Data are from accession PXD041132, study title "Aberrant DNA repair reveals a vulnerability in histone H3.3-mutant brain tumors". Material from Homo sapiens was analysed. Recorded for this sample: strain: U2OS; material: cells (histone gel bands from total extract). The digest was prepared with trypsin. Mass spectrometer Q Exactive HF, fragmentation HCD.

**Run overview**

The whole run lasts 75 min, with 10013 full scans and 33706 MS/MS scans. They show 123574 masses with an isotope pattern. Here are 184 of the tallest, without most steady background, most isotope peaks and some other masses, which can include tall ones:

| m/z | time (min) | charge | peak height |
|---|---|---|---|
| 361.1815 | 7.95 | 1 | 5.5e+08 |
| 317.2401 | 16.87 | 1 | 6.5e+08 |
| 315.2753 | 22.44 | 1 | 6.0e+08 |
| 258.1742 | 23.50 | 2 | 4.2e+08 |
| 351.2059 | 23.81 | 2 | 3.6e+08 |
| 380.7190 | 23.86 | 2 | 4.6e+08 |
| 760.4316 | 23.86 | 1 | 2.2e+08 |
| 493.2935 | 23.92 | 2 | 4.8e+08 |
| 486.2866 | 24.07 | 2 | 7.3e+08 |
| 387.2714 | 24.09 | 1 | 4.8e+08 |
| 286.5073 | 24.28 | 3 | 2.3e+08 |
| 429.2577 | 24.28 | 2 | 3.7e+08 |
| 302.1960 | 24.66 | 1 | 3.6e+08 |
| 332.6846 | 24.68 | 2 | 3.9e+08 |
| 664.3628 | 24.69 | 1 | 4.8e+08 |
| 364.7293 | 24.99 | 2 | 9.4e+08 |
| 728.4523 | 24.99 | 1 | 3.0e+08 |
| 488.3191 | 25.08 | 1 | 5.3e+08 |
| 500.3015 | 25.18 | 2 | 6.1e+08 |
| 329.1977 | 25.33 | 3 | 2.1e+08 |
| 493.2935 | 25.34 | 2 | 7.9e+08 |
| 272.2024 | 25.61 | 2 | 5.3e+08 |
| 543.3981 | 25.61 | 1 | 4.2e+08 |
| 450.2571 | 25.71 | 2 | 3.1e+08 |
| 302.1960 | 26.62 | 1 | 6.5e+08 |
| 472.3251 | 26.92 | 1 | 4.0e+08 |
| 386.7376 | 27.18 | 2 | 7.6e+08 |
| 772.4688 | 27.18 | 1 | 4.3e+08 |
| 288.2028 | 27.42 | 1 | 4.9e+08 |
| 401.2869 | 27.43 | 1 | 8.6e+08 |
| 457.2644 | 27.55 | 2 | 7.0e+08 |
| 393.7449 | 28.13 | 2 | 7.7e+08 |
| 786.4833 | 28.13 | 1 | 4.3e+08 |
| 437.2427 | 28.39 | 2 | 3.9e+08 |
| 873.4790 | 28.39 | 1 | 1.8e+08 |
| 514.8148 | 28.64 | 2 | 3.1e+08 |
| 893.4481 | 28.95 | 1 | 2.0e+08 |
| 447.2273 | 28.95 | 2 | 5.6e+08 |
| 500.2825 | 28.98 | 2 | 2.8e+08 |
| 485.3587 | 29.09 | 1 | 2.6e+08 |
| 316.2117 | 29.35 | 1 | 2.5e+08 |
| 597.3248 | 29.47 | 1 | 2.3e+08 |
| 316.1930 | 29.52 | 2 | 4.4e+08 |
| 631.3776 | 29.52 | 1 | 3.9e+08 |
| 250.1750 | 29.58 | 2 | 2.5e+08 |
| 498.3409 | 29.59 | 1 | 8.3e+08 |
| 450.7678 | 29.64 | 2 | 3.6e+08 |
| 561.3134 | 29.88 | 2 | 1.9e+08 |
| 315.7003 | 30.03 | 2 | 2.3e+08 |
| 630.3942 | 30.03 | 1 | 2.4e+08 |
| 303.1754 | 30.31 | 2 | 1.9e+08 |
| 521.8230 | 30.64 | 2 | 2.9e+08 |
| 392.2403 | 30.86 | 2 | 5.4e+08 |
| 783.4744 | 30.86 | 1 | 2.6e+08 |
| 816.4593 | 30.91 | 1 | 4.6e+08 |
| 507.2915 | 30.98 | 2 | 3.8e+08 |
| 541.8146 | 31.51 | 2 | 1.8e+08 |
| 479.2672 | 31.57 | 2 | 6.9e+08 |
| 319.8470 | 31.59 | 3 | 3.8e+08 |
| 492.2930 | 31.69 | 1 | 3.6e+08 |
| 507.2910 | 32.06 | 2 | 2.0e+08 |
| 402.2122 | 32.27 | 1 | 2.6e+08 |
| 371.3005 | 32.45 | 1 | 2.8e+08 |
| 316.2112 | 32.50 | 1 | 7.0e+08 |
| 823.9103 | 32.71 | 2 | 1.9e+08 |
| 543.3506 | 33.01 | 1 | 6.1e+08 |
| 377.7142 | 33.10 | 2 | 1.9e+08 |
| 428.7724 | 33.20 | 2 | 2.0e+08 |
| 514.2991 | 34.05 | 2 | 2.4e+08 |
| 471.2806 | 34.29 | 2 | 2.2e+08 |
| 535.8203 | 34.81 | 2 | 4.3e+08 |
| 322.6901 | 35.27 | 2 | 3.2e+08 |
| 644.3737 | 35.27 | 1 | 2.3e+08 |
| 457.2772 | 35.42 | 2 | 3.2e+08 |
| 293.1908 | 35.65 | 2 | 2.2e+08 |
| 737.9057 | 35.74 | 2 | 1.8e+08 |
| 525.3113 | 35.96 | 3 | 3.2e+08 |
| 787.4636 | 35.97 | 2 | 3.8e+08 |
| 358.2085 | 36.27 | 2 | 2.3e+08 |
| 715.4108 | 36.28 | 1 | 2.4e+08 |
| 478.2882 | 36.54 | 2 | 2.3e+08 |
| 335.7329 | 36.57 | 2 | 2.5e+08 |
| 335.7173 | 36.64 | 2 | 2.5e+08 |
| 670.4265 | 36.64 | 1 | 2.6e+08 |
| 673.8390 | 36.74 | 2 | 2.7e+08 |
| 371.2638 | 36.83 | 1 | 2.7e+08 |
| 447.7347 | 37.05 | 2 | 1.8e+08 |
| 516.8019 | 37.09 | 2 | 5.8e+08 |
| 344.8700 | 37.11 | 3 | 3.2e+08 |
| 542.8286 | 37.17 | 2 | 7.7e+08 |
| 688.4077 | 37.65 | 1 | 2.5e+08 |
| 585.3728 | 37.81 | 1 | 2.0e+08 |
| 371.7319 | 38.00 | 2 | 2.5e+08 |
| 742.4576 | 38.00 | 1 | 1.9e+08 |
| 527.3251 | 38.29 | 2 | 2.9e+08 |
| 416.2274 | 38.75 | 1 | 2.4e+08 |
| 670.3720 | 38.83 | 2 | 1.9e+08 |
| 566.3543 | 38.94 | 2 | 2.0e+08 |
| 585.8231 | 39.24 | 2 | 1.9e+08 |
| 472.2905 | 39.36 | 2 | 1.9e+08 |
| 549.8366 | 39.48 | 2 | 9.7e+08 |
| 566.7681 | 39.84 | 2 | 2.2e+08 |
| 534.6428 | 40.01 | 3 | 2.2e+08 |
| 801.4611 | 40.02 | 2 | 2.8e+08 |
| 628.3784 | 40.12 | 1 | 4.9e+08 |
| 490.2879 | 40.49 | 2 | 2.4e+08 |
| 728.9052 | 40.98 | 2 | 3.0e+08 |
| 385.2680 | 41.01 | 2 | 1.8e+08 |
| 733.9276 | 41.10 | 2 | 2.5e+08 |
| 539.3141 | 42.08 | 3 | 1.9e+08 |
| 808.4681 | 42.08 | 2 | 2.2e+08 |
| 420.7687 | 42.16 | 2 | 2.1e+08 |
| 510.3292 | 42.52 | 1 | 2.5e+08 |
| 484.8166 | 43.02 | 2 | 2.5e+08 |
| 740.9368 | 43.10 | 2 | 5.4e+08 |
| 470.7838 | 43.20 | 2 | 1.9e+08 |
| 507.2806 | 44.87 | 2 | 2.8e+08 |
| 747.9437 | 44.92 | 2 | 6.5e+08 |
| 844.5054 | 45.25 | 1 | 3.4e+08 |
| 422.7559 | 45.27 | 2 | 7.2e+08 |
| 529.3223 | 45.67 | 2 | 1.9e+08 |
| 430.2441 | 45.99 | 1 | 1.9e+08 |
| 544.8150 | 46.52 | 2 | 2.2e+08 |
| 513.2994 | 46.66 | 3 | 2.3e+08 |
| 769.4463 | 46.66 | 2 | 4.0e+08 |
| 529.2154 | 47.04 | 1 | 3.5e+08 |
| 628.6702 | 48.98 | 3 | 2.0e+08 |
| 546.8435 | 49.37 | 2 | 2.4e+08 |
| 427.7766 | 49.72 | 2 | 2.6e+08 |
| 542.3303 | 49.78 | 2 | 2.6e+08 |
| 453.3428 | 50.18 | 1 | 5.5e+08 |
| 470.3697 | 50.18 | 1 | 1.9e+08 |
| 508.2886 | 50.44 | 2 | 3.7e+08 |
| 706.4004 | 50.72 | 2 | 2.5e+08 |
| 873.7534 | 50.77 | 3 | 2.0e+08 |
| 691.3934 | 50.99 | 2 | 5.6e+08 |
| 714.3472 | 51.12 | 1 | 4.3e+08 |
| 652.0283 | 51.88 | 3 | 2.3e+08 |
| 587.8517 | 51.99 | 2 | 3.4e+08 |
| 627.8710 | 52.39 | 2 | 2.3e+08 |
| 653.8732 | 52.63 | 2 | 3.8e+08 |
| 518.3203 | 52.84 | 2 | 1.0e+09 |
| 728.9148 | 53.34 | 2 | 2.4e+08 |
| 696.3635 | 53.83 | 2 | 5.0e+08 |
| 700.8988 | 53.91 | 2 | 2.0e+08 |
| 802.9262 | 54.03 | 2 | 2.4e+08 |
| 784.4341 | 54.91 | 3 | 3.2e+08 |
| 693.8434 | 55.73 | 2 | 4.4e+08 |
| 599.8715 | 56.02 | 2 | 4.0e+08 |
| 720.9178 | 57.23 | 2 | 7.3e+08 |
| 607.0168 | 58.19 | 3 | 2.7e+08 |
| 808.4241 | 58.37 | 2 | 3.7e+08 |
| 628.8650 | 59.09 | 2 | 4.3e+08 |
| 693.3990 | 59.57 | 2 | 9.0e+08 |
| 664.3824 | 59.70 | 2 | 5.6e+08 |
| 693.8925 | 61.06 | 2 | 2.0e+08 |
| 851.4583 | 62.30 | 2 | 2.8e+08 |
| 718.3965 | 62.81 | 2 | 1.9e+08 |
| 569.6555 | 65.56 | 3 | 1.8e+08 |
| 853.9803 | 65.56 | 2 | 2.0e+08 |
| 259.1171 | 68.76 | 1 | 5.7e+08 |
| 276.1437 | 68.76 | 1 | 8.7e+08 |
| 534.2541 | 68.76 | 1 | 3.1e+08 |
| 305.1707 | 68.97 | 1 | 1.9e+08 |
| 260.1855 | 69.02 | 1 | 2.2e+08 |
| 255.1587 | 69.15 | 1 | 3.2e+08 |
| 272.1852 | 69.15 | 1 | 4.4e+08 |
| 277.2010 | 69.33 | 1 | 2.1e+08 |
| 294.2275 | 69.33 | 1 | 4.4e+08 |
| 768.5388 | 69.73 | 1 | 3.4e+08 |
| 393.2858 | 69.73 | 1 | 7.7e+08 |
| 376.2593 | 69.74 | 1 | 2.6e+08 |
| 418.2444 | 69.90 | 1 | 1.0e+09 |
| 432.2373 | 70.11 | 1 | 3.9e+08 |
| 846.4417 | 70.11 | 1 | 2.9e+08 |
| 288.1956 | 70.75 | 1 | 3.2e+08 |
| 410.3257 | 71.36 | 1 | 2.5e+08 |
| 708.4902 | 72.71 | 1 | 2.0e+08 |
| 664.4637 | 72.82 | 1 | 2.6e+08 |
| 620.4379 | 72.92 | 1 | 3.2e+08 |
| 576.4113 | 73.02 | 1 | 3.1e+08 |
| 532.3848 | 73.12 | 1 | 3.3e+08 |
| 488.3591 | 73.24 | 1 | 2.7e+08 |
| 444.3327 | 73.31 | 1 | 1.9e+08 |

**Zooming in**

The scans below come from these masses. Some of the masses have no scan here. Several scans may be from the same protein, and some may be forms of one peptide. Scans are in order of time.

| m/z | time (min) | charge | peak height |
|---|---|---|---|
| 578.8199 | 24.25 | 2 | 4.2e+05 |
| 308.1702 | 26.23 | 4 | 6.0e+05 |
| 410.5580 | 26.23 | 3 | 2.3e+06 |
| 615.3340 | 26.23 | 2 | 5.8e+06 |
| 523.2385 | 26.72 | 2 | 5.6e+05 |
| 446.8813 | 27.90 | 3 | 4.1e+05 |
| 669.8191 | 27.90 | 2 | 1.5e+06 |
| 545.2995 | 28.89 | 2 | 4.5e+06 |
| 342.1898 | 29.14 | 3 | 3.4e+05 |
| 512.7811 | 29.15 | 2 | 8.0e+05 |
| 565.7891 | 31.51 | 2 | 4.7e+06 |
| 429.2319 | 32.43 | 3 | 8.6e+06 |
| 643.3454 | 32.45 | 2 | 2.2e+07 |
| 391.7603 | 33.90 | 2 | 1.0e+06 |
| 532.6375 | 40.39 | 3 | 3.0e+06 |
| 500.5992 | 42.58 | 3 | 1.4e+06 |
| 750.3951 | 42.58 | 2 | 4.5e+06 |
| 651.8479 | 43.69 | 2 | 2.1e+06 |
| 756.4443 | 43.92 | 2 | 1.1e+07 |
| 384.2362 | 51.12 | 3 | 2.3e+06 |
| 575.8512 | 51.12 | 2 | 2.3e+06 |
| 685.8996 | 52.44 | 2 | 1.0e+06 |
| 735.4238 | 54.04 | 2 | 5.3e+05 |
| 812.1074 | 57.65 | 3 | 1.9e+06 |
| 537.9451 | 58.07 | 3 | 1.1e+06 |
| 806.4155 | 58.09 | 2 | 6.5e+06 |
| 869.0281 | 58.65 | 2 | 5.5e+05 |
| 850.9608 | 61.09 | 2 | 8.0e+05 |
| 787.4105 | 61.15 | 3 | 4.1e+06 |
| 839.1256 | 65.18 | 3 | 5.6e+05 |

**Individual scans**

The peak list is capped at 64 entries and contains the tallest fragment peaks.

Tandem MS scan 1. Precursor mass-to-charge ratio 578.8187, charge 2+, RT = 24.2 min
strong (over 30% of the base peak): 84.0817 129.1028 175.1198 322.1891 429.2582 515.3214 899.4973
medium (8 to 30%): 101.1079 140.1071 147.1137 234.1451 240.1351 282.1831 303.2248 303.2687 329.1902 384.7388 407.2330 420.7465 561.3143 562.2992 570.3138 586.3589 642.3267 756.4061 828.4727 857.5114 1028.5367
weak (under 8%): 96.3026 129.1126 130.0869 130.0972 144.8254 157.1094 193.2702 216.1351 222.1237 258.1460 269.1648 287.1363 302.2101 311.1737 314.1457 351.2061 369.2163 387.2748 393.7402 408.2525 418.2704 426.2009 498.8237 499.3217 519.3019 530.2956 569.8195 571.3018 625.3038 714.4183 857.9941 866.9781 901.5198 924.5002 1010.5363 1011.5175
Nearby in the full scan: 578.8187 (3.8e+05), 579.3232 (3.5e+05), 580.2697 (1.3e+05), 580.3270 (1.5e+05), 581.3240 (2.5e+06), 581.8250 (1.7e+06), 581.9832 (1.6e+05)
Rank 1: KEANQAPK[+56.0262]SK (0.90)
Source protein: Leucine-rich repeat-containing protein 59 (LRRC59, Q96AG4)
Assigned peaks: 147.1137 = y1, 234.1451 = y2, 418.2704 = y3, 515.3214 = y4, 586.3589 = y5, 714.4183 = y6, 828.4727 = y7, 899.4973 = y8, 1028.5367 = y9, 258.1460 = b2, 329.1902 = b3, 642.3267 = b6, 1010.5363 = b9, 129.1028 = y1-H2O, 130.0869 = y1-NH3, 216.1351 = y2-H2O, 1011.5175 = y9-NH3, 240.1351 = b2-H2O, 311.1737 = b3-H2O, 426.2009 = b4-NH3, 625.3038 = b6-NH3, 101.1079 = a1, 569.8195 = precursor-H2O++, 570.3138 = precursor-NH3++, 314.1457 = int. ANQ, 351.2061 = int. PK[+56.0262]S-H2O, 369.2163 = int. PK[+56.0262]S, 84.0817 = K-NH3 immonium

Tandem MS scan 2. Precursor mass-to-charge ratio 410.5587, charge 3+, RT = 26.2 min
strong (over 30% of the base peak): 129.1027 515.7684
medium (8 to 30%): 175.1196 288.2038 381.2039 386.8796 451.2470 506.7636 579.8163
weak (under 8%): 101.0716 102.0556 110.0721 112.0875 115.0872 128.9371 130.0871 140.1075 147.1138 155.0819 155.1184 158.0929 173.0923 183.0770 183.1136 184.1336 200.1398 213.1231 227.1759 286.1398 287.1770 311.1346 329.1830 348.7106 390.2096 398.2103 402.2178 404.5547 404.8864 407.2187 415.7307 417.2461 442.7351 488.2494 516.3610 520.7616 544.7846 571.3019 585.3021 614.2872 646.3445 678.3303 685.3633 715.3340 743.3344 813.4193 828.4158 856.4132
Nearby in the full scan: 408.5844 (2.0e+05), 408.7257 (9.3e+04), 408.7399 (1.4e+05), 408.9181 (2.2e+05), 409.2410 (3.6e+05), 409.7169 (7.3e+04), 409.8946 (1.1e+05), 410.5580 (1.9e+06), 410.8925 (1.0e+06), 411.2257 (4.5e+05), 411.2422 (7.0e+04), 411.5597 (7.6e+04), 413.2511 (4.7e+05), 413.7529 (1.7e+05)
Rank 1: AKEAQERELR (0.99)
Source protein: Leucine-rich repeat-containing protein 59 (LRRC59, Q96AG4)
Assigned peaks: 175.1196 = y1, 288.2038 = y2, 417.2461 = y3, 287.1770 = y4++, 415.7307 = y6++, 451.2470 = y7++, 515.7684 = y8++, 579.8163 = y9++, 386.8796 = y9+++, 200.1398 = b2, 329.1830 = b3, 813.4193 = b7, 407.2187 = b7++, 158.0929 = y1-NH3, 685.3633 = y5-NH3, 442.7351 = y7-NH3++, 506.7636 = y8-H2O++, 571.3019 = y9-NH3++, 183.1136 = b2-NH3, 398.2103 = b7-H2O++, 404.5547 = precursor-H2O+++, 404.8864 = precursor-NH3+++, 101.0716 = Q immonium, 102.0556 = E immonium, 112.0875 = R-NH3 immonium

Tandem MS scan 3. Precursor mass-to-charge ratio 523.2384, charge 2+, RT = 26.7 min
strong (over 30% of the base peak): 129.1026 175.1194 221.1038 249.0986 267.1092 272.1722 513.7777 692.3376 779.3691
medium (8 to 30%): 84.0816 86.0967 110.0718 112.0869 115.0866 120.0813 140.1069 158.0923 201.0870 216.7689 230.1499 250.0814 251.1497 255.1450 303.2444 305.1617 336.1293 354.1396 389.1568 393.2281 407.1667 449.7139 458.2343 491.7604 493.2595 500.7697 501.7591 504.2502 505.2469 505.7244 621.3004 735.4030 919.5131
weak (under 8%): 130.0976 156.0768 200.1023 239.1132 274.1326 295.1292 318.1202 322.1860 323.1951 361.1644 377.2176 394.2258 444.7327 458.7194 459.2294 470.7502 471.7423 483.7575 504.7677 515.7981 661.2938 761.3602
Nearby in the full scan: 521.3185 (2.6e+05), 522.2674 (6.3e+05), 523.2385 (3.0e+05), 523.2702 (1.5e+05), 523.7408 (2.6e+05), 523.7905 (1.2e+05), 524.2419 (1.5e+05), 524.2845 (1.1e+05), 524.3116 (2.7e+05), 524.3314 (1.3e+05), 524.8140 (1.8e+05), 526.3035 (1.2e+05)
Rank 1: EHSAYGEPR (0.99)
Source protein: Melanoma-associated antigen 1 (MAGEA1, P43355)
Assigned peaks: 175.1194 = y1, 272.1722 = y2, 458.2343 = y4, 621.3004 = y5, 692.3376 = y6, 779.3691 = y7, 458.7194 = y8++, 267.1092 = b2, 354.1396 = b3, 158.0923 = y1-NH3, 255.1450 = y2-NH3, 761.3602 = y7-H2O, 449.7139 = y8-H2O++, 249.0986 = b2-H2O, 336.1293 = b3-H2O, 407.1667 = b4-H2O, 239.1132 = a2, 110.0718 = H immonium, 112.0869 = R-NH3 immonium

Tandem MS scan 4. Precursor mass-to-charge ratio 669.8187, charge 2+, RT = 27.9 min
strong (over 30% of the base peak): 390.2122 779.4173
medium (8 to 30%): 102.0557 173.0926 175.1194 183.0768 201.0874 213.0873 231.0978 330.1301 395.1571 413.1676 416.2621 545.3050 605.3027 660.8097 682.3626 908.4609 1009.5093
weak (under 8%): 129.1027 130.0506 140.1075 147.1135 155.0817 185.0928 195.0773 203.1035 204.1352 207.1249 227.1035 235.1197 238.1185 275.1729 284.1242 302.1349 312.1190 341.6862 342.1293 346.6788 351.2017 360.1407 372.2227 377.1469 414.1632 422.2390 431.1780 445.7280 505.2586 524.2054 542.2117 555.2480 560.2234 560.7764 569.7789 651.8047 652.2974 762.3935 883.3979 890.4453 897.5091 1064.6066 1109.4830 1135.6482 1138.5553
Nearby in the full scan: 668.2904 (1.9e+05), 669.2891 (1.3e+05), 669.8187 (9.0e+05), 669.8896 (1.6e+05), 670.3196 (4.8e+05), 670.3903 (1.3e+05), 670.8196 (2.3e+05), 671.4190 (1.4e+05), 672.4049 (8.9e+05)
Rank 1: EAETEPHEGK[+56.0262]R (0.90)
Source protein: Protein BUD31 homolog (BUD31, P41223)
Assigned peaks: 175.1194 = y1, 416.2621 = y3, 545.3050 = y4, 682.3626 = y5, 341.6862 = y5++, 779.4173 = y6, 390.2122 = y6++, 908.4609 = y7, 1009.5093 = y8, 505.2586 = y8++, 1138.5553 = y9, 569.7789 = y9++, 605.3027 = y10++, 201.0874 = b2, 330.1301 = b3, 431.1780 = b4, 560.2234 = b5, 762.3935 = y6-NH3, 890.4453 = y7-H2O, 445.7280 = y7-H2O++, 560.7764 = y9-H2O++, 183.0768 = b2-H2O, 312.1190 = b3-H2O, 413.1676 = b4-H2O, 542.2117 = b5-H2O, 102.0557 = a1, 173.0926 = a2, 302.1349 = a3, 660.8097 = precursor-H2O++, 203.1035 = int. ET-CO, 207.1249 = int. PH-CO, 213.0873 = int. ET-H2O, 227.1035 = int. EP, 231.0978 = int. ET, 235.1197 = int. PH, 342.1293 = int. ETE-H2O, 360.1407 = int. ETE

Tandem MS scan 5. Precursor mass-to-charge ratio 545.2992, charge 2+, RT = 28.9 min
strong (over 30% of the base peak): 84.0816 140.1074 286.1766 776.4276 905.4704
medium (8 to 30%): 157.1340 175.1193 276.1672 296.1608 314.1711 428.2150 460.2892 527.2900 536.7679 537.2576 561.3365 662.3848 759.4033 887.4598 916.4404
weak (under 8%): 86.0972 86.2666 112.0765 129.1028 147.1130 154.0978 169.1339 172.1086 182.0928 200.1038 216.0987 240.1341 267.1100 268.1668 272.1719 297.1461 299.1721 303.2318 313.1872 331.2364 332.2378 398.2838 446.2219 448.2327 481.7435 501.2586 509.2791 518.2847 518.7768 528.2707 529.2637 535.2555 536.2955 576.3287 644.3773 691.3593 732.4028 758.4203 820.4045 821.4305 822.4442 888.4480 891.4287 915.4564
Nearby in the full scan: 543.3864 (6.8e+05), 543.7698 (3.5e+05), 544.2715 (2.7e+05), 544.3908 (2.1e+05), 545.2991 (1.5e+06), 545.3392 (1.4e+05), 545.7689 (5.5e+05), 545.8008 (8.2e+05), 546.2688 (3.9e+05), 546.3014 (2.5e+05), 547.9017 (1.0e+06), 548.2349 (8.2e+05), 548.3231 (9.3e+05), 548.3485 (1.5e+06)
Rank 1: K[+56.0262]ENTTK[+56.0262]TR (0.90)
Source protein: Protein CMSS1 (CMSS1, Q9BQ75)
Assigned peaks: 175.1193 = y1, 276.1672 = y2, 460.2892 = y3, 561.3365 = y4, 662.3848 = y5, 776.4276 = y6, 905.4704 = y7, 314.1711 = b2, 428.2150 = b3, 529.2637 = b4, 644.3773 = y5-H2O, 758.4203 = y6-H2O, 759.4033 = y6-NH3, 887.4598 = y7-H2O, 888.4480 = y7-NH3, 296.1608 = b2-H2O, 297.1461 = b2-NH3, 157.1340 = a1, 286.1766 = a2, 536.2955 = precursor-H2O++, 216.0987 = int. NT

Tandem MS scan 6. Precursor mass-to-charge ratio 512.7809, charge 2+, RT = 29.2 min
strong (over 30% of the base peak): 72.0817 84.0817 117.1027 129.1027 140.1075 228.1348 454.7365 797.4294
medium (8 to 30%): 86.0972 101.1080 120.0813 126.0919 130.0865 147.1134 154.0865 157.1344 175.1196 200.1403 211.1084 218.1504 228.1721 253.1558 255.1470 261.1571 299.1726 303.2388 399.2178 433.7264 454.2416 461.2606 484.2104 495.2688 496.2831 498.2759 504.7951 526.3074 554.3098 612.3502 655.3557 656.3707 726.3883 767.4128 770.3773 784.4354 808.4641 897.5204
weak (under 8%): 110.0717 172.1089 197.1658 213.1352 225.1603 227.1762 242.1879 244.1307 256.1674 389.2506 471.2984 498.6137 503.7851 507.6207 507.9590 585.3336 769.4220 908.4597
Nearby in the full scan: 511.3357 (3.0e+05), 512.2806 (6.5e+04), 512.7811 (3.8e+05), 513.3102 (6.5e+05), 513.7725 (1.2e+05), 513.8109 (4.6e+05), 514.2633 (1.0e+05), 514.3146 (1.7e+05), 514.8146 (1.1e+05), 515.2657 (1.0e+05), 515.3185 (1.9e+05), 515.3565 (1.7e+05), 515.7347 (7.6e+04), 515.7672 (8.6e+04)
Rank 1: VQAAEHTLR (0.99)
Source protein: Ubiquitin-like modifier-activating enzyme 5 (UBA5, Q9GZZ9)
Assigned peaks: 175.1196 = y1, 389.2506 = y3, 526.3074 = y4, 655.3557 = y5, 726.3883 = y6, 797.4294 = y7, 399.2178 = y7++, 228.1348 = b2, 299.1726 = b3, 255.1470 = y4-NH3++, 908.4597 = y8-NH3, 454.2416 = y8-H2O++, 454.7365 = y8-NH3++, 211.1084 = b2-NH3, 200.1403 = a2, 72.0817 = V immonium, 86.0972 = L/I immonium, 110.0717 = H immonium
Probable co-eluting peptide: KLQANGPVAK (2+, m/z 513.31): 147.1134 = y1, 218.1504 = y2, 242.1879 = b2, 585.3336 = y6, 612.3502 = b6, 656.3707 = y7, 784.4354 = y8, 808.4641 = b8, 897.5204 = y9

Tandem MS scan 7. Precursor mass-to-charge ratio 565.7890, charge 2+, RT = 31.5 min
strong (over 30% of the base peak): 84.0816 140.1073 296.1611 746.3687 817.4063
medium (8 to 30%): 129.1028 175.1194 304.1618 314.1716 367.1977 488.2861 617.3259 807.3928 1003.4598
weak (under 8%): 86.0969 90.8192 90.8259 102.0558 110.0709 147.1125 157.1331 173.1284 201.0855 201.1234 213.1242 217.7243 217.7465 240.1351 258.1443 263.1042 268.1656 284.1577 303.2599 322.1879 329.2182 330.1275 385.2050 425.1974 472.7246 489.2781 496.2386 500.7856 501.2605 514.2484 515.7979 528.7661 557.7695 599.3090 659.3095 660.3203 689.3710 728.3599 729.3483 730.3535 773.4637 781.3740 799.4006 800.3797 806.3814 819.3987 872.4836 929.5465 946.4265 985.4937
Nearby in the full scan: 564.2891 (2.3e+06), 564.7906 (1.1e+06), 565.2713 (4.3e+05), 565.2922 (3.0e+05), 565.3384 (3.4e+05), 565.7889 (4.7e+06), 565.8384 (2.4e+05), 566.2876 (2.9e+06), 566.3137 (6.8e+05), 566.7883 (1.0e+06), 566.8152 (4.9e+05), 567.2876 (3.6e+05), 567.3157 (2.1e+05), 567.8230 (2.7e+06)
Rank 1: EK[+56.0262]AEEK[+56.0262]ER (0.90)
Source protein: Leucine-rich repeat-containing protein 59 (LRRC59, Q96AG4)
Assigned peaks: 175.1194 = y1, 304.1618 = y2, 488.2861 = y3, 617.3259 = y4, 746.3687 = y5, 817.4063 = y6, 314.1716 = b2, 385.2050 = b3, 514.2484 = b4, 728.3599 = y5-H2O, 729.3483 = y5-NH3, 799.4006 = y6-H2O, 800.3797 = y6-NH3, 296.1611 = b2-H2O, 367.1977 = b3-H2O, 496.2386 = b4-H2O, 102.0558 = a1, 201.0855 = int. AE, 330.1275 = int. AEE

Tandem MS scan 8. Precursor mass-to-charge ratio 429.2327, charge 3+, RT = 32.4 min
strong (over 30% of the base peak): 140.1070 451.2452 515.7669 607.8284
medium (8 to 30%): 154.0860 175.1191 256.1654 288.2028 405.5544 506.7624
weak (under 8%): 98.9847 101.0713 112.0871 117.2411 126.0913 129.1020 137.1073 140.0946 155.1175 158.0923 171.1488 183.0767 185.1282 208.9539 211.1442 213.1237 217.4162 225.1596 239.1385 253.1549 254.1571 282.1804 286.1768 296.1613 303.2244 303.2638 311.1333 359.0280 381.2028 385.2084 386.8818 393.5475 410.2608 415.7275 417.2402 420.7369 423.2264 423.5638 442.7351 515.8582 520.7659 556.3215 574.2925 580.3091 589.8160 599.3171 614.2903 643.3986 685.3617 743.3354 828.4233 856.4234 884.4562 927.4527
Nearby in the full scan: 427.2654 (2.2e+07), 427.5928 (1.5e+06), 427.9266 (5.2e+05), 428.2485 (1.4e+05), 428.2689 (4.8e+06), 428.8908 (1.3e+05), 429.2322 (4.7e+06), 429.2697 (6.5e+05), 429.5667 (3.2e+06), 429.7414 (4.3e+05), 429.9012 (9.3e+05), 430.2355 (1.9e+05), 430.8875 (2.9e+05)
Compared with scan 2, the neutral mass is about 56.02 Da heavier. The peaks in common include scan 2's y1, y2, y6++, y7++ and y8++. Moved by the same mass, divided by the ion's charge: that scan's b2 to 256.1654, b3 to 385.2084, y9++ to 607.8284, y9+++ to 405.5544.
Rank 1: AK[+56.0262]EAQERELR (0.90)
Source protein: Leucine-rich repeat-containing protein 59 (LRRC59, Q96AG4)
Assigned peaks: 175.1191 = y1, 288.2028 = y2, 415.7275 = y6++, 451.2452 = y7++, 515.7669 = y8++, 607.8284 = y9++, 405.5544 = y9+++, 256.1654 = b2, 385.2084 = b3, 158.0923 = y1-NH3, 556.3215 = y4-NH3, 685.3617 = y5-NH3, 884.4562 = y7-NH3, 442.7351 = y7-NH3++, 506.7624 = y8-H2O++, 599.3171 = y9-NH3++, 239.1385 = b2-NH3, 423.2264 = precursor-H2O+++, 101.0713 = Q immonium, 112.0871 = R-NH3 immonium, 423.5638 = precursor-H2O+++ isotope

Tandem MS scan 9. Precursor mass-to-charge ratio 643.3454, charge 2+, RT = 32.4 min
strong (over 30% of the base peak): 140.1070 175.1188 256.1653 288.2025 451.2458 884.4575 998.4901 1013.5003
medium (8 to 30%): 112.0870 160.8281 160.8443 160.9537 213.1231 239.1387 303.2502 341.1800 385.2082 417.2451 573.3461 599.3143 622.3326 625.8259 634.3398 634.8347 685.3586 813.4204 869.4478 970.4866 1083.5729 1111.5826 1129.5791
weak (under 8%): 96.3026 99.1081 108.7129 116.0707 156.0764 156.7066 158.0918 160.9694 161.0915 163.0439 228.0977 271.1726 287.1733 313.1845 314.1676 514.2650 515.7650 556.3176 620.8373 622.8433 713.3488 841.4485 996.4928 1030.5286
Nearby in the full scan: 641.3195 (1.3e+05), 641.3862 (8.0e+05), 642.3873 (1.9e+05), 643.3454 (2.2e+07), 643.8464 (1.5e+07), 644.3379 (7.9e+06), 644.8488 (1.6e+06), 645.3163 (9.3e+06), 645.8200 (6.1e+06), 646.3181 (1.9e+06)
Same neutral mass as scan 8, in a different charge state and at about the same time. The peaks in common include scan 8's b2, b3, y1, y2, y7++ and y8++.
Rank 1: AK[+56.0262]EAQERELR (0.90)
Source protein: Leucine-rich repeat-containing protein 59 (LRRC59, Q96AG4)
Assigned peaks: 175.1188 = y1, 288.2025 = y2, 417.2451 = y3, 573.3461 = y4, 451.2458 = y7++, 1030.5286 = y8, 515.7650 = y8++, 256.1653 = b2, 385.2082 = b3, 713.3488 = b6, 869.4478 = b7, 998.4901 = b8, 1111.5826 = b9, 158.0918 = y1-NH3, 271.1726 = y2-NH3, 556.3176 = y4-NH3, 685.3586 = y5-NH3, 813.4204 = y6-NH3, 884.4575 = y7-NH3, 1013.5003 = y8-NH3, 599.3143 = y9-NH3++, 239.1387 = b2-NH3, 841.4485 = a7, 1083.5729 = a9, 634.3398 = precursor-H2O++, 634.8347 = precursor-NH3++, 112.0870 = R-NH3 immonium

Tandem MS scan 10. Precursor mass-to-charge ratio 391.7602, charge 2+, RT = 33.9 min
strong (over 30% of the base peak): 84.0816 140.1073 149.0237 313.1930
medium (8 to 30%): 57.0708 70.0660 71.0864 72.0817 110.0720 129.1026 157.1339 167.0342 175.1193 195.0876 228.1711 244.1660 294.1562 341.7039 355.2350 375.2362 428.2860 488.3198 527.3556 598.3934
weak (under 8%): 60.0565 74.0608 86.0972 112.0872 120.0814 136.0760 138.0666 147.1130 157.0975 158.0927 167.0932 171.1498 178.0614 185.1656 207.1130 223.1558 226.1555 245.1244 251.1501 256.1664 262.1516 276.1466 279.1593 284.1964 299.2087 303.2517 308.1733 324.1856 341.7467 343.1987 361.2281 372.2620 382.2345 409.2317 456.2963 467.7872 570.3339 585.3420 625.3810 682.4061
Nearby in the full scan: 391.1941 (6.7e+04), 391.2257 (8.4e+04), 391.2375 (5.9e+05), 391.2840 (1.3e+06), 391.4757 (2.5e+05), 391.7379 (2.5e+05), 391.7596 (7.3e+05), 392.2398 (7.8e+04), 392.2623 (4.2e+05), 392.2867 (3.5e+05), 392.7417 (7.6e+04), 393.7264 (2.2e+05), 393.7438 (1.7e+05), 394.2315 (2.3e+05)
Rank 1: K[+56.0262]VAALPK (0.75); else other (0.25)
Source protein: Ubiquitin-like modifier-activating enzyme 5 (UBA5, Q9GZZ9), if the peptide is right
Assigned peaks: 147.1130 = y1, 244.1660 = y2, 428.2860 = y4, 598.3934 = y6, 284.1964 = b2, 355.2350 = b3, 129.1026 = y1-H2O, 226.1555 = y2-H2O, 157.1339 = a1, 70.0660 = P immonium, 72.0817 = V immonium, 84.0816 = K-NH3 immonium, 86.0972 = L/I immonium

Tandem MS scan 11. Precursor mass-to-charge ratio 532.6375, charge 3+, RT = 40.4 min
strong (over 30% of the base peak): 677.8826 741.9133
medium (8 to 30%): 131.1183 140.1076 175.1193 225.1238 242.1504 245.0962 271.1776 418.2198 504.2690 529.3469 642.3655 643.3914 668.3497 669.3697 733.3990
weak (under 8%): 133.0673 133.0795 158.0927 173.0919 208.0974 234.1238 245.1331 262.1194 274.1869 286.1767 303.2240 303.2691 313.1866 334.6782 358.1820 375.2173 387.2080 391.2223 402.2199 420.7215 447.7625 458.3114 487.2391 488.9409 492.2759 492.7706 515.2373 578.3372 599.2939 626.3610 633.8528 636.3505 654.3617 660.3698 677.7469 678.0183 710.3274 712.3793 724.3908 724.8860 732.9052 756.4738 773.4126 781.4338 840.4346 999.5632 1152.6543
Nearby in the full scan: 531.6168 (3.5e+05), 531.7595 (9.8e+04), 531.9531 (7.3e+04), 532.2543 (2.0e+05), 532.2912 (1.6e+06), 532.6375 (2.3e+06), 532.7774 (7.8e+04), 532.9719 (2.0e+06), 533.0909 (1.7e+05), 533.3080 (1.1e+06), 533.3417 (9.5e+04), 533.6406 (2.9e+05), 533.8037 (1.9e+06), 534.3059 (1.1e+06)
Rank 1: LQAQRNELNAK[+56.0262]VR (0.90)
Source protein: 26S proteasome regulatory subunit 8 (PSMC5, P62195)
Assigned peaks: 175.1193 = y1, 274.1869 = y2, 458.3114 = y3, 529.3469 = y4, 643.3914 = y5, 756.4738 = y6, 999.5632 = y8, 578.3372 = y9++, 642.3655 = y10++, 677.8826 = y11++, 741.9133 = y12++, 242.1504 = b2, 313.1866 = b3, 840.4346 = b7, 420.7215 = b7++, 158.0927 = y1-NH3, 626.3610 = y5-NH3, 633.8528 = y10-NH3++, 669.3697 = y11-NH3++, 732.9052 = y12-H2O++, 733.3990 = y12-NH3++, 225.1238 = b2-NH3

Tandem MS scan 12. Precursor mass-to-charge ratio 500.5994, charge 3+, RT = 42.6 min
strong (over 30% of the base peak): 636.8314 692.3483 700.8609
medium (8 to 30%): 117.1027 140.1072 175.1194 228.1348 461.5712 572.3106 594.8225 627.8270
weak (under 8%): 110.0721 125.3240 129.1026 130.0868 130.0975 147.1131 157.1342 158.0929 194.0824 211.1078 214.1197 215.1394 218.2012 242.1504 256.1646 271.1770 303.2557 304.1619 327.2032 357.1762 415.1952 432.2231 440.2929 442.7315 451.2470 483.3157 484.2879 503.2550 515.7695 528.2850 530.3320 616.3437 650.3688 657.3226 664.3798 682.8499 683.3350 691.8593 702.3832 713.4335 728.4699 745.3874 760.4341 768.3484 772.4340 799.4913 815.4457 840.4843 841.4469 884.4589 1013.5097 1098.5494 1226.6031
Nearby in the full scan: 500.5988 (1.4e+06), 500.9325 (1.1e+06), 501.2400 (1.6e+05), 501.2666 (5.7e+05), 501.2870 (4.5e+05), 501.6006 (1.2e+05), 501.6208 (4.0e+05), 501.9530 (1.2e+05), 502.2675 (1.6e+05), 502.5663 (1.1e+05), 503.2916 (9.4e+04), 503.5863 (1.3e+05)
Rank 1: VQELERELAQER (0.99)
Source protein: Ubiquitin-like modifier-activating enzyme 5 (UBA5, Q9GZZ9)
Assigned peaks: 175.1194 = y1, 304.1619 = y2, 432.2231 = y3, 503.2550 = y4, 616.3437 = y5, 745.3874 = y6, 451.2470 = y7++, 515.7695 = y8++, 572.3106 = y9++, 636.8314 = y10++, 700.8609 = y11++, 228.1348 = b2, 357.1762 = b3, 442.7315 = b7++, 158.0929 = y1-NH3, 415.1952 = y3-NH3, 1013.5097 = y8-NH3, 627.8270 = y10-H2O++, 691.8593 = y11-H2O++, 692.3483 = y11-NH3++, 211.1078 = b2-NH3

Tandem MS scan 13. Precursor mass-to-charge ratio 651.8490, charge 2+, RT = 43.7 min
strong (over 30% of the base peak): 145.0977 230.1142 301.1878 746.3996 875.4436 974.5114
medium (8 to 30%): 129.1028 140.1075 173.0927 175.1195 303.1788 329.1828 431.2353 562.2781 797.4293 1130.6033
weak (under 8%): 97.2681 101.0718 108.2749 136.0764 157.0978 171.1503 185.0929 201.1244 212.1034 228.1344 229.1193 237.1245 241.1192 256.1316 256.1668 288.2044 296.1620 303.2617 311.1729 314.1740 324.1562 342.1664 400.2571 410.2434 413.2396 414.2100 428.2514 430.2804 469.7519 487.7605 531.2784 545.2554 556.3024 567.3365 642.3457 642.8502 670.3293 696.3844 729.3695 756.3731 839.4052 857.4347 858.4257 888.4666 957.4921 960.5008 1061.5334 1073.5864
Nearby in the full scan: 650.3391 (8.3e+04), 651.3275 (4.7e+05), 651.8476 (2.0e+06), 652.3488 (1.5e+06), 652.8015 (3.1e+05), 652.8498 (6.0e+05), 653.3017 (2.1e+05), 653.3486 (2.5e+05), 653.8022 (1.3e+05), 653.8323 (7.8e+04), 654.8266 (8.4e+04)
Rank 1: TAGVVEK[+56.0262]MQQR (0.90)
Source protein: Surfeit locus protein 6 (SURF6, O75683)
Assigned peaks: 175.1195 = y1, 303.1788 = y2, 431.2353 = y3, 562.2781 = y4, 746.3996 = y5, 875.4436 = y6, 974.5114 = y7, 487.7605 = y7++, 1073.5864 = y8, 1130.6033 = y9, 173.0927 = b2, 230.1142 = b3, 329.1828 = b4, 428.2514 = b5, 414.2100 = y3-NH3, 545.2554 = y4-NH3, 729.3695 = y5-NH3, 857.4347 = y6-H2O, 957.4921 = y7-NH3, 212.1034 = b3-H2O, 311.1729 = b4-H2O, 410.2434 = b5-H2O, 145.0977 = a2, 301.1878 = a4, 400.2571 = a5, 129.1028 = int. GV-CO, 157.0978 = int. GV, 201.1244 = int. VE-CO, 228.1344 = int. AGV, 229.1193 = int. VE, 256.1668 = int. GVV, 296.1620 = int. EK[+56.0262]-H2O, 314.1740 = int. EK[+56.0262], 413.2396 = int. VEK[+56.0262], 101.0718 = Q immonium

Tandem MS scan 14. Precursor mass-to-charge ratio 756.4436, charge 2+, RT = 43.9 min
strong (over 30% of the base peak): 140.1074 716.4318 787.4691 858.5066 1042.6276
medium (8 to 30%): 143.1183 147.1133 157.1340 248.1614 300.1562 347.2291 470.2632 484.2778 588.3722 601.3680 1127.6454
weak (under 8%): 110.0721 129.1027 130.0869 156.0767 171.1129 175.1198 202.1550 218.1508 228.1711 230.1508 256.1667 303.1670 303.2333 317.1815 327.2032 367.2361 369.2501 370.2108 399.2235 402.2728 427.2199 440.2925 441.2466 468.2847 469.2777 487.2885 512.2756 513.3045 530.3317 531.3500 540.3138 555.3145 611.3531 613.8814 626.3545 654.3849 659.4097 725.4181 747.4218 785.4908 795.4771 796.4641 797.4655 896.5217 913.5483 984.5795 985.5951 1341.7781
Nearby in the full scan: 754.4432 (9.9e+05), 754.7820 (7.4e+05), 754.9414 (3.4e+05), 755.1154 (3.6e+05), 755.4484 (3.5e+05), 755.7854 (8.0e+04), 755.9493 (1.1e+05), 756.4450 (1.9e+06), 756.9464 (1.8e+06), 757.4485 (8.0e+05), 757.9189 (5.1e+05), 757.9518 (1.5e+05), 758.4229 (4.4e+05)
Rank 1: unidentified

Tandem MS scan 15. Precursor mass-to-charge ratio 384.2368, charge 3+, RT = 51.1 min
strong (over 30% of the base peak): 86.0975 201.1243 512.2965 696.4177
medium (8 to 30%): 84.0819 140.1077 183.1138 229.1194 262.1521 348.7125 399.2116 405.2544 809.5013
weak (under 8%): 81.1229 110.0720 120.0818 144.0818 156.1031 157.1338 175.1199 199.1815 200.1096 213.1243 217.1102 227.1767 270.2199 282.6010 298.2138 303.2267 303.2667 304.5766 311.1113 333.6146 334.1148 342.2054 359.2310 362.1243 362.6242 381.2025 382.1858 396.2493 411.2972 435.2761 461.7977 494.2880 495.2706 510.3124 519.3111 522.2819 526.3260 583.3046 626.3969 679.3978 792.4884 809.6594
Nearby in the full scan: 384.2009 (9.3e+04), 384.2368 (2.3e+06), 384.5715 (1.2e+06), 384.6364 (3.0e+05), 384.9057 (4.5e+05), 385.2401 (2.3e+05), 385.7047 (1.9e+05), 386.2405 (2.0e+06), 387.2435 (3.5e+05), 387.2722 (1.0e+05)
Rank 1: LDILK[+56.0262]IHSR (0.90)
Source protein: 26S proteasome regulatory subunit 8 (PSMC5, P62195)
Assigned peaks: 175.1199 = y1, 262.1521 = y2, 399.2116 = y3, 200.1096 = y3++, 512.2965 = y4, 696.4177 = y5, 348.7125 = y5++, 809.5013 = y6, 405.2544 = y6++, 461.7977 = y7++, 519.3111 = y8++, 229.1194 = b2, 342.2054 = b3, 381.2025 = y3-H2O, 382.1858 = y3-NH3, 494.2880 = y4-H2O, 495.2706 = y4-NH3, 679.3978 = y5-NH3, 396.2493 = y6-H2O++, 201.1243 = a2, 199.1815 = int. IL-CO, 227.1767 = int. IL, 270.2199 = int. LK[+56.0262]-CO, 298.2138 = int. LK[+56.0262], 411.2972 = int. ILK[+56.0262], 435.2761 = int. K[+56.0262]IH, 526.3260 = int. DILK[+56.0262], 86.0975 = L/I immonium, 110.0720 = H immonium

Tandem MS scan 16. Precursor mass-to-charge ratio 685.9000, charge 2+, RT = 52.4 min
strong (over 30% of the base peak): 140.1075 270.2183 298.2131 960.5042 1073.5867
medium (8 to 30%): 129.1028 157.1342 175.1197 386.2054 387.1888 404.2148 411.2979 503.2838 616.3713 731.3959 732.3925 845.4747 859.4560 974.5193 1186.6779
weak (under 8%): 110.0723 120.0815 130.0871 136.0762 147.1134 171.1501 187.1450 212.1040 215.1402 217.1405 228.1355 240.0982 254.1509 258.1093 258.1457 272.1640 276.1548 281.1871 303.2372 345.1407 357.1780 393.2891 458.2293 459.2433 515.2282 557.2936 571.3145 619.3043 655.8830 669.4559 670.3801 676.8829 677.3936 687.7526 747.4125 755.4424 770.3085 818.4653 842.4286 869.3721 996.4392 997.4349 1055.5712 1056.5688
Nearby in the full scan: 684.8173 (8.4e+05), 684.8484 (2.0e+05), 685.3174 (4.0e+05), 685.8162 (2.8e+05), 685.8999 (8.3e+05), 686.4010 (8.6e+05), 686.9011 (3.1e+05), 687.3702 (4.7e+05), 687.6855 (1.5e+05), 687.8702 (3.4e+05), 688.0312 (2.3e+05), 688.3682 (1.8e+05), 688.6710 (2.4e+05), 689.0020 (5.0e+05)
Rank 1: K[+56.0262]LLTQDLVQEK (0.85); else other (0.15)
Source protein: Melanoma-associated antigen 1 (MAGEA1, P43355) (or a close relative)
Assigned peaks: 147.1134 = y1, 276.1548 = y2, 404.2148 = y3, 503.2838 = y4, 616.3713 = y5, 731.3959 = y6, 859.4560 = y7, 960.5042 = y8, 1073.5867 = y9, 1186.6779 = y10, 298.2131 = b2, 411.2979 = b3, 129.1028 = y1-H2O, 130.0871 = y1-NH3, 258.1457 = y2-H2O, 386.2054 = y3-H2O, 387.1888 = y3-NH3, 842.4286 = y7-NH3, 1055.5712 = y9-H2O, 1056.5688 = y9-NH3, 281.1871 = b2-NH3, 393.2891 = b3-H2O, 157.1342 = a1, 270.2183 = a2, 677.3936 = precursor-NH3++, 187.1450 = int. LT-CO, 215.1402 = int. LT, 228.1355 = int. VQ, 240.0982 = int. QE-H2O, 258.1093 = int. QE, 345.1407 = int. TQD, 357.1780 = int. QDL, 458.2293 = int. LTQD

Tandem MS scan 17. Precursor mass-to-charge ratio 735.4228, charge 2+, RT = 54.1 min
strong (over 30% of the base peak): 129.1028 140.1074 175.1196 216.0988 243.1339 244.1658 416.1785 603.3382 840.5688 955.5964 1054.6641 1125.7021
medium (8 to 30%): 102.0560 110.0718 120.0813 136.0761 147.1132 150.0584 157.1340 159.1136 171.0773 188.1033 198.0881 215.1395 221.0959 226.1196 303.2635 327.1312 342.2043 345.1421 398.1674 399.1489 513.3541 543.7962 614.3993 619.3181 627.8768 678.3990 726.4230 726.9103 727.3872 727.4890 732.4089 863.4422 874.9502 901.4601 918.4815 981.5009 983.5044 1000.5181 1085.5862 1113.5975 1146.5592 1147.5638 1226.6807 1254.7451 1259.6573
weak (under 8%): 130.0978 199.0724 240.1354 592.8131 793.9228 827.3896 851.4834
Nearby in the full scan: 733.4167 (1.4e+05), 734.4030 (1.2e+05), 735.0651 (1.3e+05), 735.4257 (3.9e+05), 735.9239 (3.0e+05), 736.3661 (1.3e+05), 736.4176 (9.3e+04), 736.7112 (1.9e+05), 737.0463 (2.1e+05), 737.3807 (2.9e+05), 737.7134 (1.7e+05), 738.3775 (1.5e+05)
Rank 1: NTEAVDLITRLPK (0.99)
Source protein: Large ribosomal subunit protein bL27m (MRPL27, Q9P0M9)
Assigned peaks: 147.1132 = y1, 244.1658 = y2, 513.3541 = y4, 614.3993 = y5, 727.4890 = y6, 840.5688 = y7, 955.5964 = y8, 1054.6641 = y9, 1125.7021 = y10, 1254.7451 = y11, 627.8768 = y11++, 678.3990 = y12++, 216.0988 = b2, 345.1421 = b3, 416.1785 = b4, 1113.5975 = b10, 1226.6807 = b11, 129.1028 = y1-H2O, 198.0881 = b2-H2O, 199.0724 = b2-NH3, 327.1312 = b3-H2O, 398.1674 = b4-H2O, 399.1489 = b4-NH3, 188.1033 = a2, 726.4230 = precursor-H2O++, 726.9103 = precursor-NH3++, 215.1395 = int. IT, 342.2043 = int. DLI, 102.0560 = E immonium

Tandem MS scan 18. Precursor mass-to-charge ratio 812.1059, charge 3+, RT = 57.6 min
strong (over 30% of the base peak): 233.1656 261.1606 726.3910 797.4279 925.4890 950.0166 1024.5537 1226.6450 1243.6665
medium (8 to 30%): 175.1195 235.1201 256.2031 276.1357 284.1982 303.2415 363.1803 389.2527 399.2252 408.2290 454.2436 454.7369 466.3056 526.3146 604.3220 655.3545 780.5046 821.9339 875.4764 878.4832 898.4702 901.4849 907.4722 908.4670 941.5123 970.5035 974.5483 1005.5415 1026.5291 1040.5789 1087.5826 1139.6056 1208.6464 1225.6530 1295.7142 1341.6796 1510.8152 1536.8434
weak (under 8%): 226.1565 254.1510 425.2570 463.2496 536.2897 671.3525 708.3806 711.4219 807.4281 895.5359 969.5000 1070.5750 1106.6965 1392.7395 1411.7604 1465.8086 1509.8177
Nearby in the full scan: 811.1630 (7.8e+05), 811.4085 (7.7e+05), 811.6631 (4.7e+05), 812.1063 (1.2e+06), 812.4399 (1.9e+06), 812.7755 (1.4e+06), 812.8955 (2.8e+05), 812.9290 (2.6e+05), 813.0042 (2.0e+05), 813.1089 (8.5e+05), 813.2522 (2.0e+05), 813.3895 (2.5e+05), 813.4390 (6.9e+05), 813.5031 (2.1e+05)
Relative to scan 6, the neutral mass is about 1409.75 Da heavier. The peaks in common include scan 6's y1, y3, y4, y5, y6 and y7.
Rank 1: LFFQPHQAGLSK[+56.0262]VQAAEHTLR (0.90)
Source protein: Ubiquitin-like modifier-activating enzyme 5 (UBA5, Q9GZZ9)
Assigned peaks: 175.1195 = y1, 389.2527 = y3, 526.3146 = y4, 655.3545 = y5, 726.3910 = y6, 797.4279 = y7, 925.4890 = y8, 463.2496 = y8++, 1024.5537 = y9, 1295.7142 = y11, 1465.8086 = y13, 1536.8434 = y14, 901.4849 = y16++, 950.0166 = y17++, 1087.5826 = y19++, 261.1606 = b2, 408.2290 = b3, 536.2897 = b4, 898.4702 = b7, 969.5000 = b8, 1026.5291 = b9, 1139.6056 = b10, 1226.6450 = b11, 1509.8177 = b13, 708.3806 = y6-H2O, 907.4722 = y8-H2O, 908.4670 = y8-NH3, 454.2436 = y8-H2O++, 454.7369 = y8-NH3++, 941.5123 = y17-NH3++, 1005.5415 = y18-NH3++, 1392.7395 = b12-H2O, 233.1656 = a2, 235.1201 = int. PH, 256.2031 = int. K[+56.0262]V-CO, 276.1357 = int. FQ, 284.1982 = int. K[+56.0262]V, 363.1803 = int. QPH, 604.3220 = int. PHQAGL, 970.5035 = b8 isotope, 1510.8152 = b13 isotope

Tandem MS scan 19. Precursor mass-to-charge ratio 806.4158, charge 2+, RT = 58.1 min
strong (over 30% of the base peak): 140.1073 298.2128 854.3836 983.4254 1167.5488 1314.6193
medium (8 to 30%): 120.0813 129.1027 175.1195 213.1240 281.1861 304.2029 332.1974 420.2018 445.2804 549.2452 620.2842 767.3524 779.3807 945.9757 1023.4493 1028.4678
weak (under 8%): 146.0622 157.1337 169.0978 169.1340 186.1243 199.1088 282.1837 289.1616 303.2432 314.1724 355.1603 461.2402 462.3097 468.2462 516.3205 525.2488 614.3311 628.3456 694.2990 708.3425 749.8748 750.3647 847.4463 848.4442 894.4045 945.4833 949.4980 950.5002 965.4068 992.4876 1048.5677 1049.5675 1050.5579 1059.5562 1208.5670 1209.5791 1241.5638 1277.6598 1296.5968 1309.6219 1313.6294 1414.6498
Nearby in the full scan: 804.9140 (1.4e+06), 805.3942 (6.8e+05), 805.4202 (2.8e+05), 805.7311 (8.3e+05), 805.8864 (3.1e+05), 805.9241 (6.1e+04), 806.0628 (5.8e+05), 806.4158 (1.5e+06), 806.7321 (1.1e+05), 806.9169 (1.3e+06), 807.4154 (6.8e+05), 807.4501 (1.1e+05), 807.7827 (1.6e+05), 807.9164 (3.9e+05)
Rank 1: IK[+56.0262]FK[+56.0262]ESFAEMNR (0.90)
Source protein: Cytochrome c oxidase subunit 4 isoform 1, mitochondrial (COX4I1, P13073)
Assigned peaks: 175.1195 = y1, 289.1616 = y2, 420.2018 = y3, 549.2452 = y4, 620.2842 = y5, 767.3524 = y6, 854.3836 = y7, 983.4254 = y8, 1167.5488 = y9, 1314.6193 = y10, 749.8748 = y11++, 298.2128 = b2, 445.2804 = b3, 965.4068 = y8-H2O, 1296.5968 = y10-H2O, 281.1861 = b2-NH3, 304.2029 = int. K[+56.0262]F-CO, 314.1724 = int. K[+56.0262]E, 332.1974 = int. K[+56.0262]F, 461.2402 = int. FK[+56.0262]E, 516.3205 = int. K[+56.0262]FK[+56.0262], 120.0813 = F immonium

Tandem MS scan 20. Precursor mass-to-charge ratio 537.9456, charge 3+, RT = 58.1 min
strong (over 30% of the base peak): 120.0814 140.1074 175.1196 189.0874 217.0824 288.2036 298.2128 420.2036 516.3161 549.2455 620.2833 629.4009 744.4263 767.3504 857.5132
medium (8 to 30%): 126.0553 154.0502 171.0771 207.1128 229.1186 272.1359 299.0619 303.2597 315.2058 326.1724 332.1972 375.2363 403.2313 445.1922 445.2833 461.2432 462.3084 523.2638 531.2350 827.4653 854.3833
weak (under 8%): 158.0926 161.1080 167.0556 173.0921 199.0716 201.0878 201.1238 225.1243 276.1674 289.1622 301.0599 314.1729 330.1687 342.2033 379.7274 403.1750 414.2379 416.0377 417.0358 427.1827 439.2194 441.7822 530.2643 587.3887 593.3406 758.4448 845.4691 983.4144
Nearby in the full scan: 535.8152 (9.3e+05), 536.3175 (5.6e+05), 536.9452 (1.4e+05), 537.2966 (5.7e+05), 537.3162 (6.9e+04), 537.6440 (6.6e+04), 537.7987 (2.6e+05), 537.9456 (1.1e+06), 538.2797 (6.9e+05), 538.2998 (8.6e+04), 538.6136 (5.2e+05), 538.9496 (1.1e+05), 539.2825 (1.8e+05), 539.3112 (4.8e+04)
Same neutral mass as scan 19, in a different charge state and at about the same time. The peaks in common include that scan's y1, y2, y3, y4, y5, y6, y7 and y8.
Rank 1: IK[+56.0262]FK[+56.0262]ESFAEMNR (0.75); else other (0.25)
Source protein: Cytochrome c oxidase subunit 4 isoform 1, mitochondrial (COX4I1, P13073), if the peptide is right
Assigned peaks: 175.1196 = y1, 289.1622 = y2, 420.2036 = y3, 549.2455 = y4, 620.2833 = y5, 767.3504 = y6, 854.3833 = y7, 983.4144 = y8, 298.2128 = b2, 445.2833 = b3, 629.4009 = b4, 315.2058 = b4++, 758.4448 = b5, 379.7274 = b5++, 845.4691 = b6, 158.0926 = y1-NH3, 272.1359 = y2-NH3, 403.1750 = y3-NH3, 531.2350 = y4-H2O, 827.4653 = b6-H2O, 414.2379 = b6-H2O++, 173.0921 = int. AE-CO, 189.0874 = int. ES-CO, 199.0716 = int. ES-H2O, 201.0878 = int. AE, 217.0824 = int. ES, 314.1729 = int. K[+56.0262]E, 332.1972 = int. K[+56.0262]F, 461.2432 = int. FK[+56.0262]E, 516.3161 = int. K[+56.0262]FK[+56.0262], 120.0814 = F immonium

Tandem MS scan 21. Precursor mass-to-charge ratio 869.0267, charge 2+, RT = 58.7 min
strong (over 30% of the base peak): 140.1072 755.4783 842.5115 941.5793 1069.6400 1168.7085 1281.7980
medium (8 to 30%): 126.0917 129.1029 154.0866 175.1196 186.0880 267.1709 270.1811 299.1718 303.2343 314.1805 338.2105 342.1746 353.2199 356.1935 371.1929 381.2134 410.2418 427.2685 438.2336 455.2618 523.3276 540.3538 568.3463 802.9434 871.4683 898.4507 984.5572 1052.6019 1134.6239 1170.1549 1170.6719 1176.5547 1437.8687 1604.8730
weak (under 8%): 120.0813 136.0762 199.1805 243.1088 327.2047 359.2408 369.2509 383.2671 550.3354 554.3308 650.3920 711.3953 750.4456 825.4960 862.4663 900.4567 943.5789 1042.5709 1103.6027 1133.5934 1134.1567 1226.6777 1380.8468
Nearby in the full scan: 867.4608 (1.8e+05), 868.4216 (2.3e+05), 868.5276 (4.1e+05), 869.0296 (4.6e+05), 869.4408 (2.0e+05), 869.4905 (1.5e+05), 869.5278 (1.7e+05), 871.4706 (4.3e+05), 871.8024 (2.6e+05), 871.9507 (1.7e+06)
Rank 1: LGQGVLVQVSPSLVK[+56.0262]R with an M+1 precursor (0.90)
Source protein: Exosome complex component RRP4 (EXOSC2, Q13868)
Assigned peaks: 175.1196 = y1, 359.2408 = y2, 755.4783 = y6, 842.5115 = y7, 941.5793 = y8, 1069.6400 = y9, 1168.7085 = y10, 1281.7980 = y11, 1437.8687 = y13, 299.1718 = b3, 356.1935 = b4, 455.2618 = b5, 568.3463 = b6, 1052.6019 = y9-NH3, 438.2336 = b5-NH3, 550.3354 = b6-H2O, 650.3920 = b7-NH3, 427.2685 = a5, 540.3538 = a6, 186.0880 = int. GQ, 243.1088 = int. GQG, 270.1811 = int. GVL, 327.2047 = int. VQV, 369.2509 = int. GVLV, 371.1929 = int. VSPS

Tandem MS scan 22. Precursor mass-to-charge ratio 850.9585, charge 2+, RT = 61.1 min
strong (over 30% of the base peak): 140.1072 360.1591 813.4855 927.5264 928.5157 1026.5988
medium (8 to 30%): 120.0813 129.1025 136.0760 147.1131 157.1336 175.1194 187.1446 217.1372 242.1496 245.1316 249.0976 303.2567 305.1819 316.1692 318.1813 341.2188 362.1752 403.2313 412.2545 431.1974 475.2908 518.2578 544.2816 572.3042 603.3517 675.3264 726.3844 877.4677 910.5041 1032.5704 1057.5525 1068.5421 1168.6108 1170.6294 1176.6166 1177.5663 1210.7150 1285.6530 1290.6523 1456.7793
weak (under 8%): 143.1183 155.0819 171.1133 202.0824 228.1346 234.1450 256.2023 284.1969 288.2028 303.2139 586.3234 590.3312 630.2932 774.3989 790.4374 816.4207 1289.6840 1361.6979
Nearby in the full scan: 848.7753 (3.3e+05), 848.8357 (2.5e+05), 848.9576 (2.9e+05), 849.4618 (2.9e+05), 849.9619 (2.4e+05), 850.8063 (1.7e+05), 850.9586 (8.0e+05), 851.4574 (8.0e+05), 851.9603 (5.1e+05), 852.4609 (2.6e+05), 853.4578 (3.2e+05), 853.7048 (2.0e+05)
Rank 1: MLDMK[+56.0262]VNPIQGLASK (0.90)
Source protein: Cytochrome c oxidase subunit 4 isoform 1, mitochondrial (COX4I1, P13073)
Assigned peaks: 147.1131 = y1, 234.1450 = y2, 305.1819 = y3, 475.2908 = y5, 603.3517 = y6, 813.4855 = y8, 927.5264 = y9, 1026.5988 = y10, 1210.7150 = y11, 1456.7793 = y13, 245.1316 = b2, 360.1591 = b3, 675.3264 = b5, 774.3989 = b6, 129.1025 = y1-H2O, 586.3234 = y6-NH3, 910.5041 = y9-NH3, 217.1372 = a2, 242.1496 = int. GLA, 412.2545 = int. IQGL, 431.1974 = int. DMK[+56.0262], 544.2816 = int. LDMK[+56.0262]

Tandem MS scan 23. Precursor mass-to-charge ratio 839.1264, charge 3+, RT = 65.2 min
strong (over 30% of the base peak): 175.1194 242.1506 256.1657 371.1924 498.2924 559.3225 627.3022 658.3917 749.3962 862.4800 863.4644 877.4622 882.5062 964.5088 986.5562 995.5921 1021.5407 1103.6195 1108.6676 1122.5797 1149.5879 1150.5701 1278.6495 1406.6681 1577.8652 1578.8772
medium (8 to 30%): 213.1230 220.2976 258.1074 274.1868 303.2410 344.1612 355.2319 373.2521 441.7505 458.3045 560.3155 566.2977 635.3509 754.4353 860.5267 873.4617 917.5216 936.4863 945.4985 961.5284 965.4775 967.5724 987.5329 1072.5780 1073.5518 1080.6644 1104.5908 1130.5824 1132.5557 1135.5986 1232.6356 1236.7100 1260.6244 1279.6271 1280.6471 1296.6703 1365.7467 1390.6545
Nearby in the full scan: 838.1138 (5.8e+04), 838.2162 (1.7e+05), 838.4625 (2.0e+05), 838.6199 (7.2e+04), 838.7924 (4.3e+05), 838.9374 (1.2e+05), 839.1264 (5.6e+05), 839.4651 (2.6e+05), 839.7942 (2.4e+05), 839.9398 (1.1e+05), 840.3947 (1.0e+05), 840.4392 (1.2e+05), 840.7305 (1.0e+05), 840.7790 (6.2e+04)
Rank 1: no peptide assigned

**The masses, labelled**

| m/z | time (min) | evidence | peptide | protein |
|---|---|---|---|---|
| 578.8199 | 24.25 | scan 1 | KEANQAPK[+56.0262]SK | LRRC59 |
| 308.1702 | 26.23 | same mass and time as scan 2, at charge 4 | AKEAQERELR | LRRC59 |
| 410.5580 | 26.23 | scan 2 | AKEAQERELR | LRRC59 |
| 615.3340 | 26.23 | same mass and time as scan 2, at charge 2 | AKEAQERELR | LRRC59 |
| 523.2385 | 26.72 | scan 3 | EHSAYGEPR | MAGEA1 |
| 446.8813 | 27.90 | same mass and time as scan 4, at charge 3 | EAETEPHEGK[+56.0262]R | BUD31 |
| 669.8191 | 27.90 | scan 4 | EAETEPHEGK[+56.0262]R | BUD31 |
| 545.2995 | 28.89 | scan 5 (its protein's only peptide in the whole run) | K[+56.0262]ENTTK[+56.0262]TR | CMSS1 (rests on one peptide) |
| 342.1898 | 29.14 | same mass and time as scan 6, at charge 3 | VQAAEHTLR | UBA5 |
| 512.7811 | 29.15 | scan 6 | VQAAEHTLR | UBA5 |
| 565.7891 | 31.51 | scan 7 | EK[+56.0262]AEEK[+56.0262]ER | LRRC59 |
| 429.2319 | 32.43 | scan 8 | AK[+56.0262]EAQERELR | LRRC59 |
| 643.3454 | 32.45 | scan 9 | AK[+56.0262]EAQERELR | LRRC59 |
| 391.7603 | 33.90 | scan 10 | K[+56.0262]VAALPK (uncertain) | UBA5, if the peptide is right |
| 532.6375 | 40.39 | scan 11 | LQAQRNELNAK[+56.0262]VR | PSMC5 |
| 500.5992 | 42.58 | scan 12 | VQELERELAQER | UBA5 |
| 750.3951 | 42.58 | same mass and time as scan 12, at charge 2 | VQELERELAQER | UBA5 |
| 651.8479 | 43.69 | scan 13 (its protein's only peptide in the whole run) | TAGVVEK[+56.0262]MQQR | SURF6 (rests on one peptide) |
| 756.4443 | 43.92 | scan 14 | no label | - |
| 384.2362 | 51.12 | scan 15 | LDILK[+56.0262]IHSR | PSMC5 |
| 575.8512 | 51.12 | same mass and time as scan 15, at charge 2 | LDILK[+56.0262]IHSR | PSMC5 |
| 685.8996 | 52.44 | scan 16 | K[+56.0262]LLTQDLVQEK | MAGEA1 (or a close relative) |
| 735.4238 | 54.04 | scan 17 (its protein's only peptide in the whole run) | NTEAVDLITRLPK | MRPL27 (rests on one peptide) |
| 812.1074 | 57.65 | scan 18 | LFFQPHQAGLSK[+56.0262]VQAAEHTLR | UBA5 |
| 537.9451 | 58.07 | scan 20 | IK[+56.0262]FK[+56.0262]ESFAEMNR (uncertain) | COX4I1, if the peptide is right |
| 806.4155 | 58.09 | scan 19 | IK[+56.0262]FK[+56.0262]ESFAEMNR | COX4I1 |
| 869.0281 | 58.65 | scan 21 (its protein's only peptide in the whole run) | LGQGVLVQVSPSLVK[+56.0262]R with an M+1 precursor | EXOSC2 (rests on one peptide) |
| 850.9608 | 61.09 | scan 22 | MLDMK[+56.0262]VNPIQGLASK | COX4I1 |
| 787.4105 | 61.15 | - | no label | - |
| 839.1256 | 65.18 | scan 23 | no label | - |

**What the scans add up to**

- Scans 1, 2, 7, 8 and 9: 3 peptides of Leucine-rich repeat-containing protein 59 (LRRC59, Q96AG4). These scans cover residues 179-188, 191-198 and 219-228 of its 307 residues.
- Scans 3 and 16: 2 peptides of Melanoma-associated antigen 1 (MAGEA1, P43355). These scans cover residues 228-247 of its 309 residues. 1 of the peptides could also come from a close relative.
- Scans 6, 12 and 18: 3 peptides of Ubiquitin-like modifier-activating enzyme 5 (UBA5, Q9GZZ9). These scans cover residues 12-23 and 116-136 of its 404 residues. Scan 10 may belong here too.
- Scans 11 and 15: 2 peptides of 26S proteasome regulatory subunit 8 (PSMC5, P62195). These scans cover residues 45-57 and 326-334 of its 406 residues.
- Scans 19 and 22: 2 peptides of Cytochrome c oxidase subunit 4 isoform 1, mitochondrial (COX4I1, P13073). These scans cover residues 84-95 and 145-159 of its 169 residues. Scan 20 may belong here too.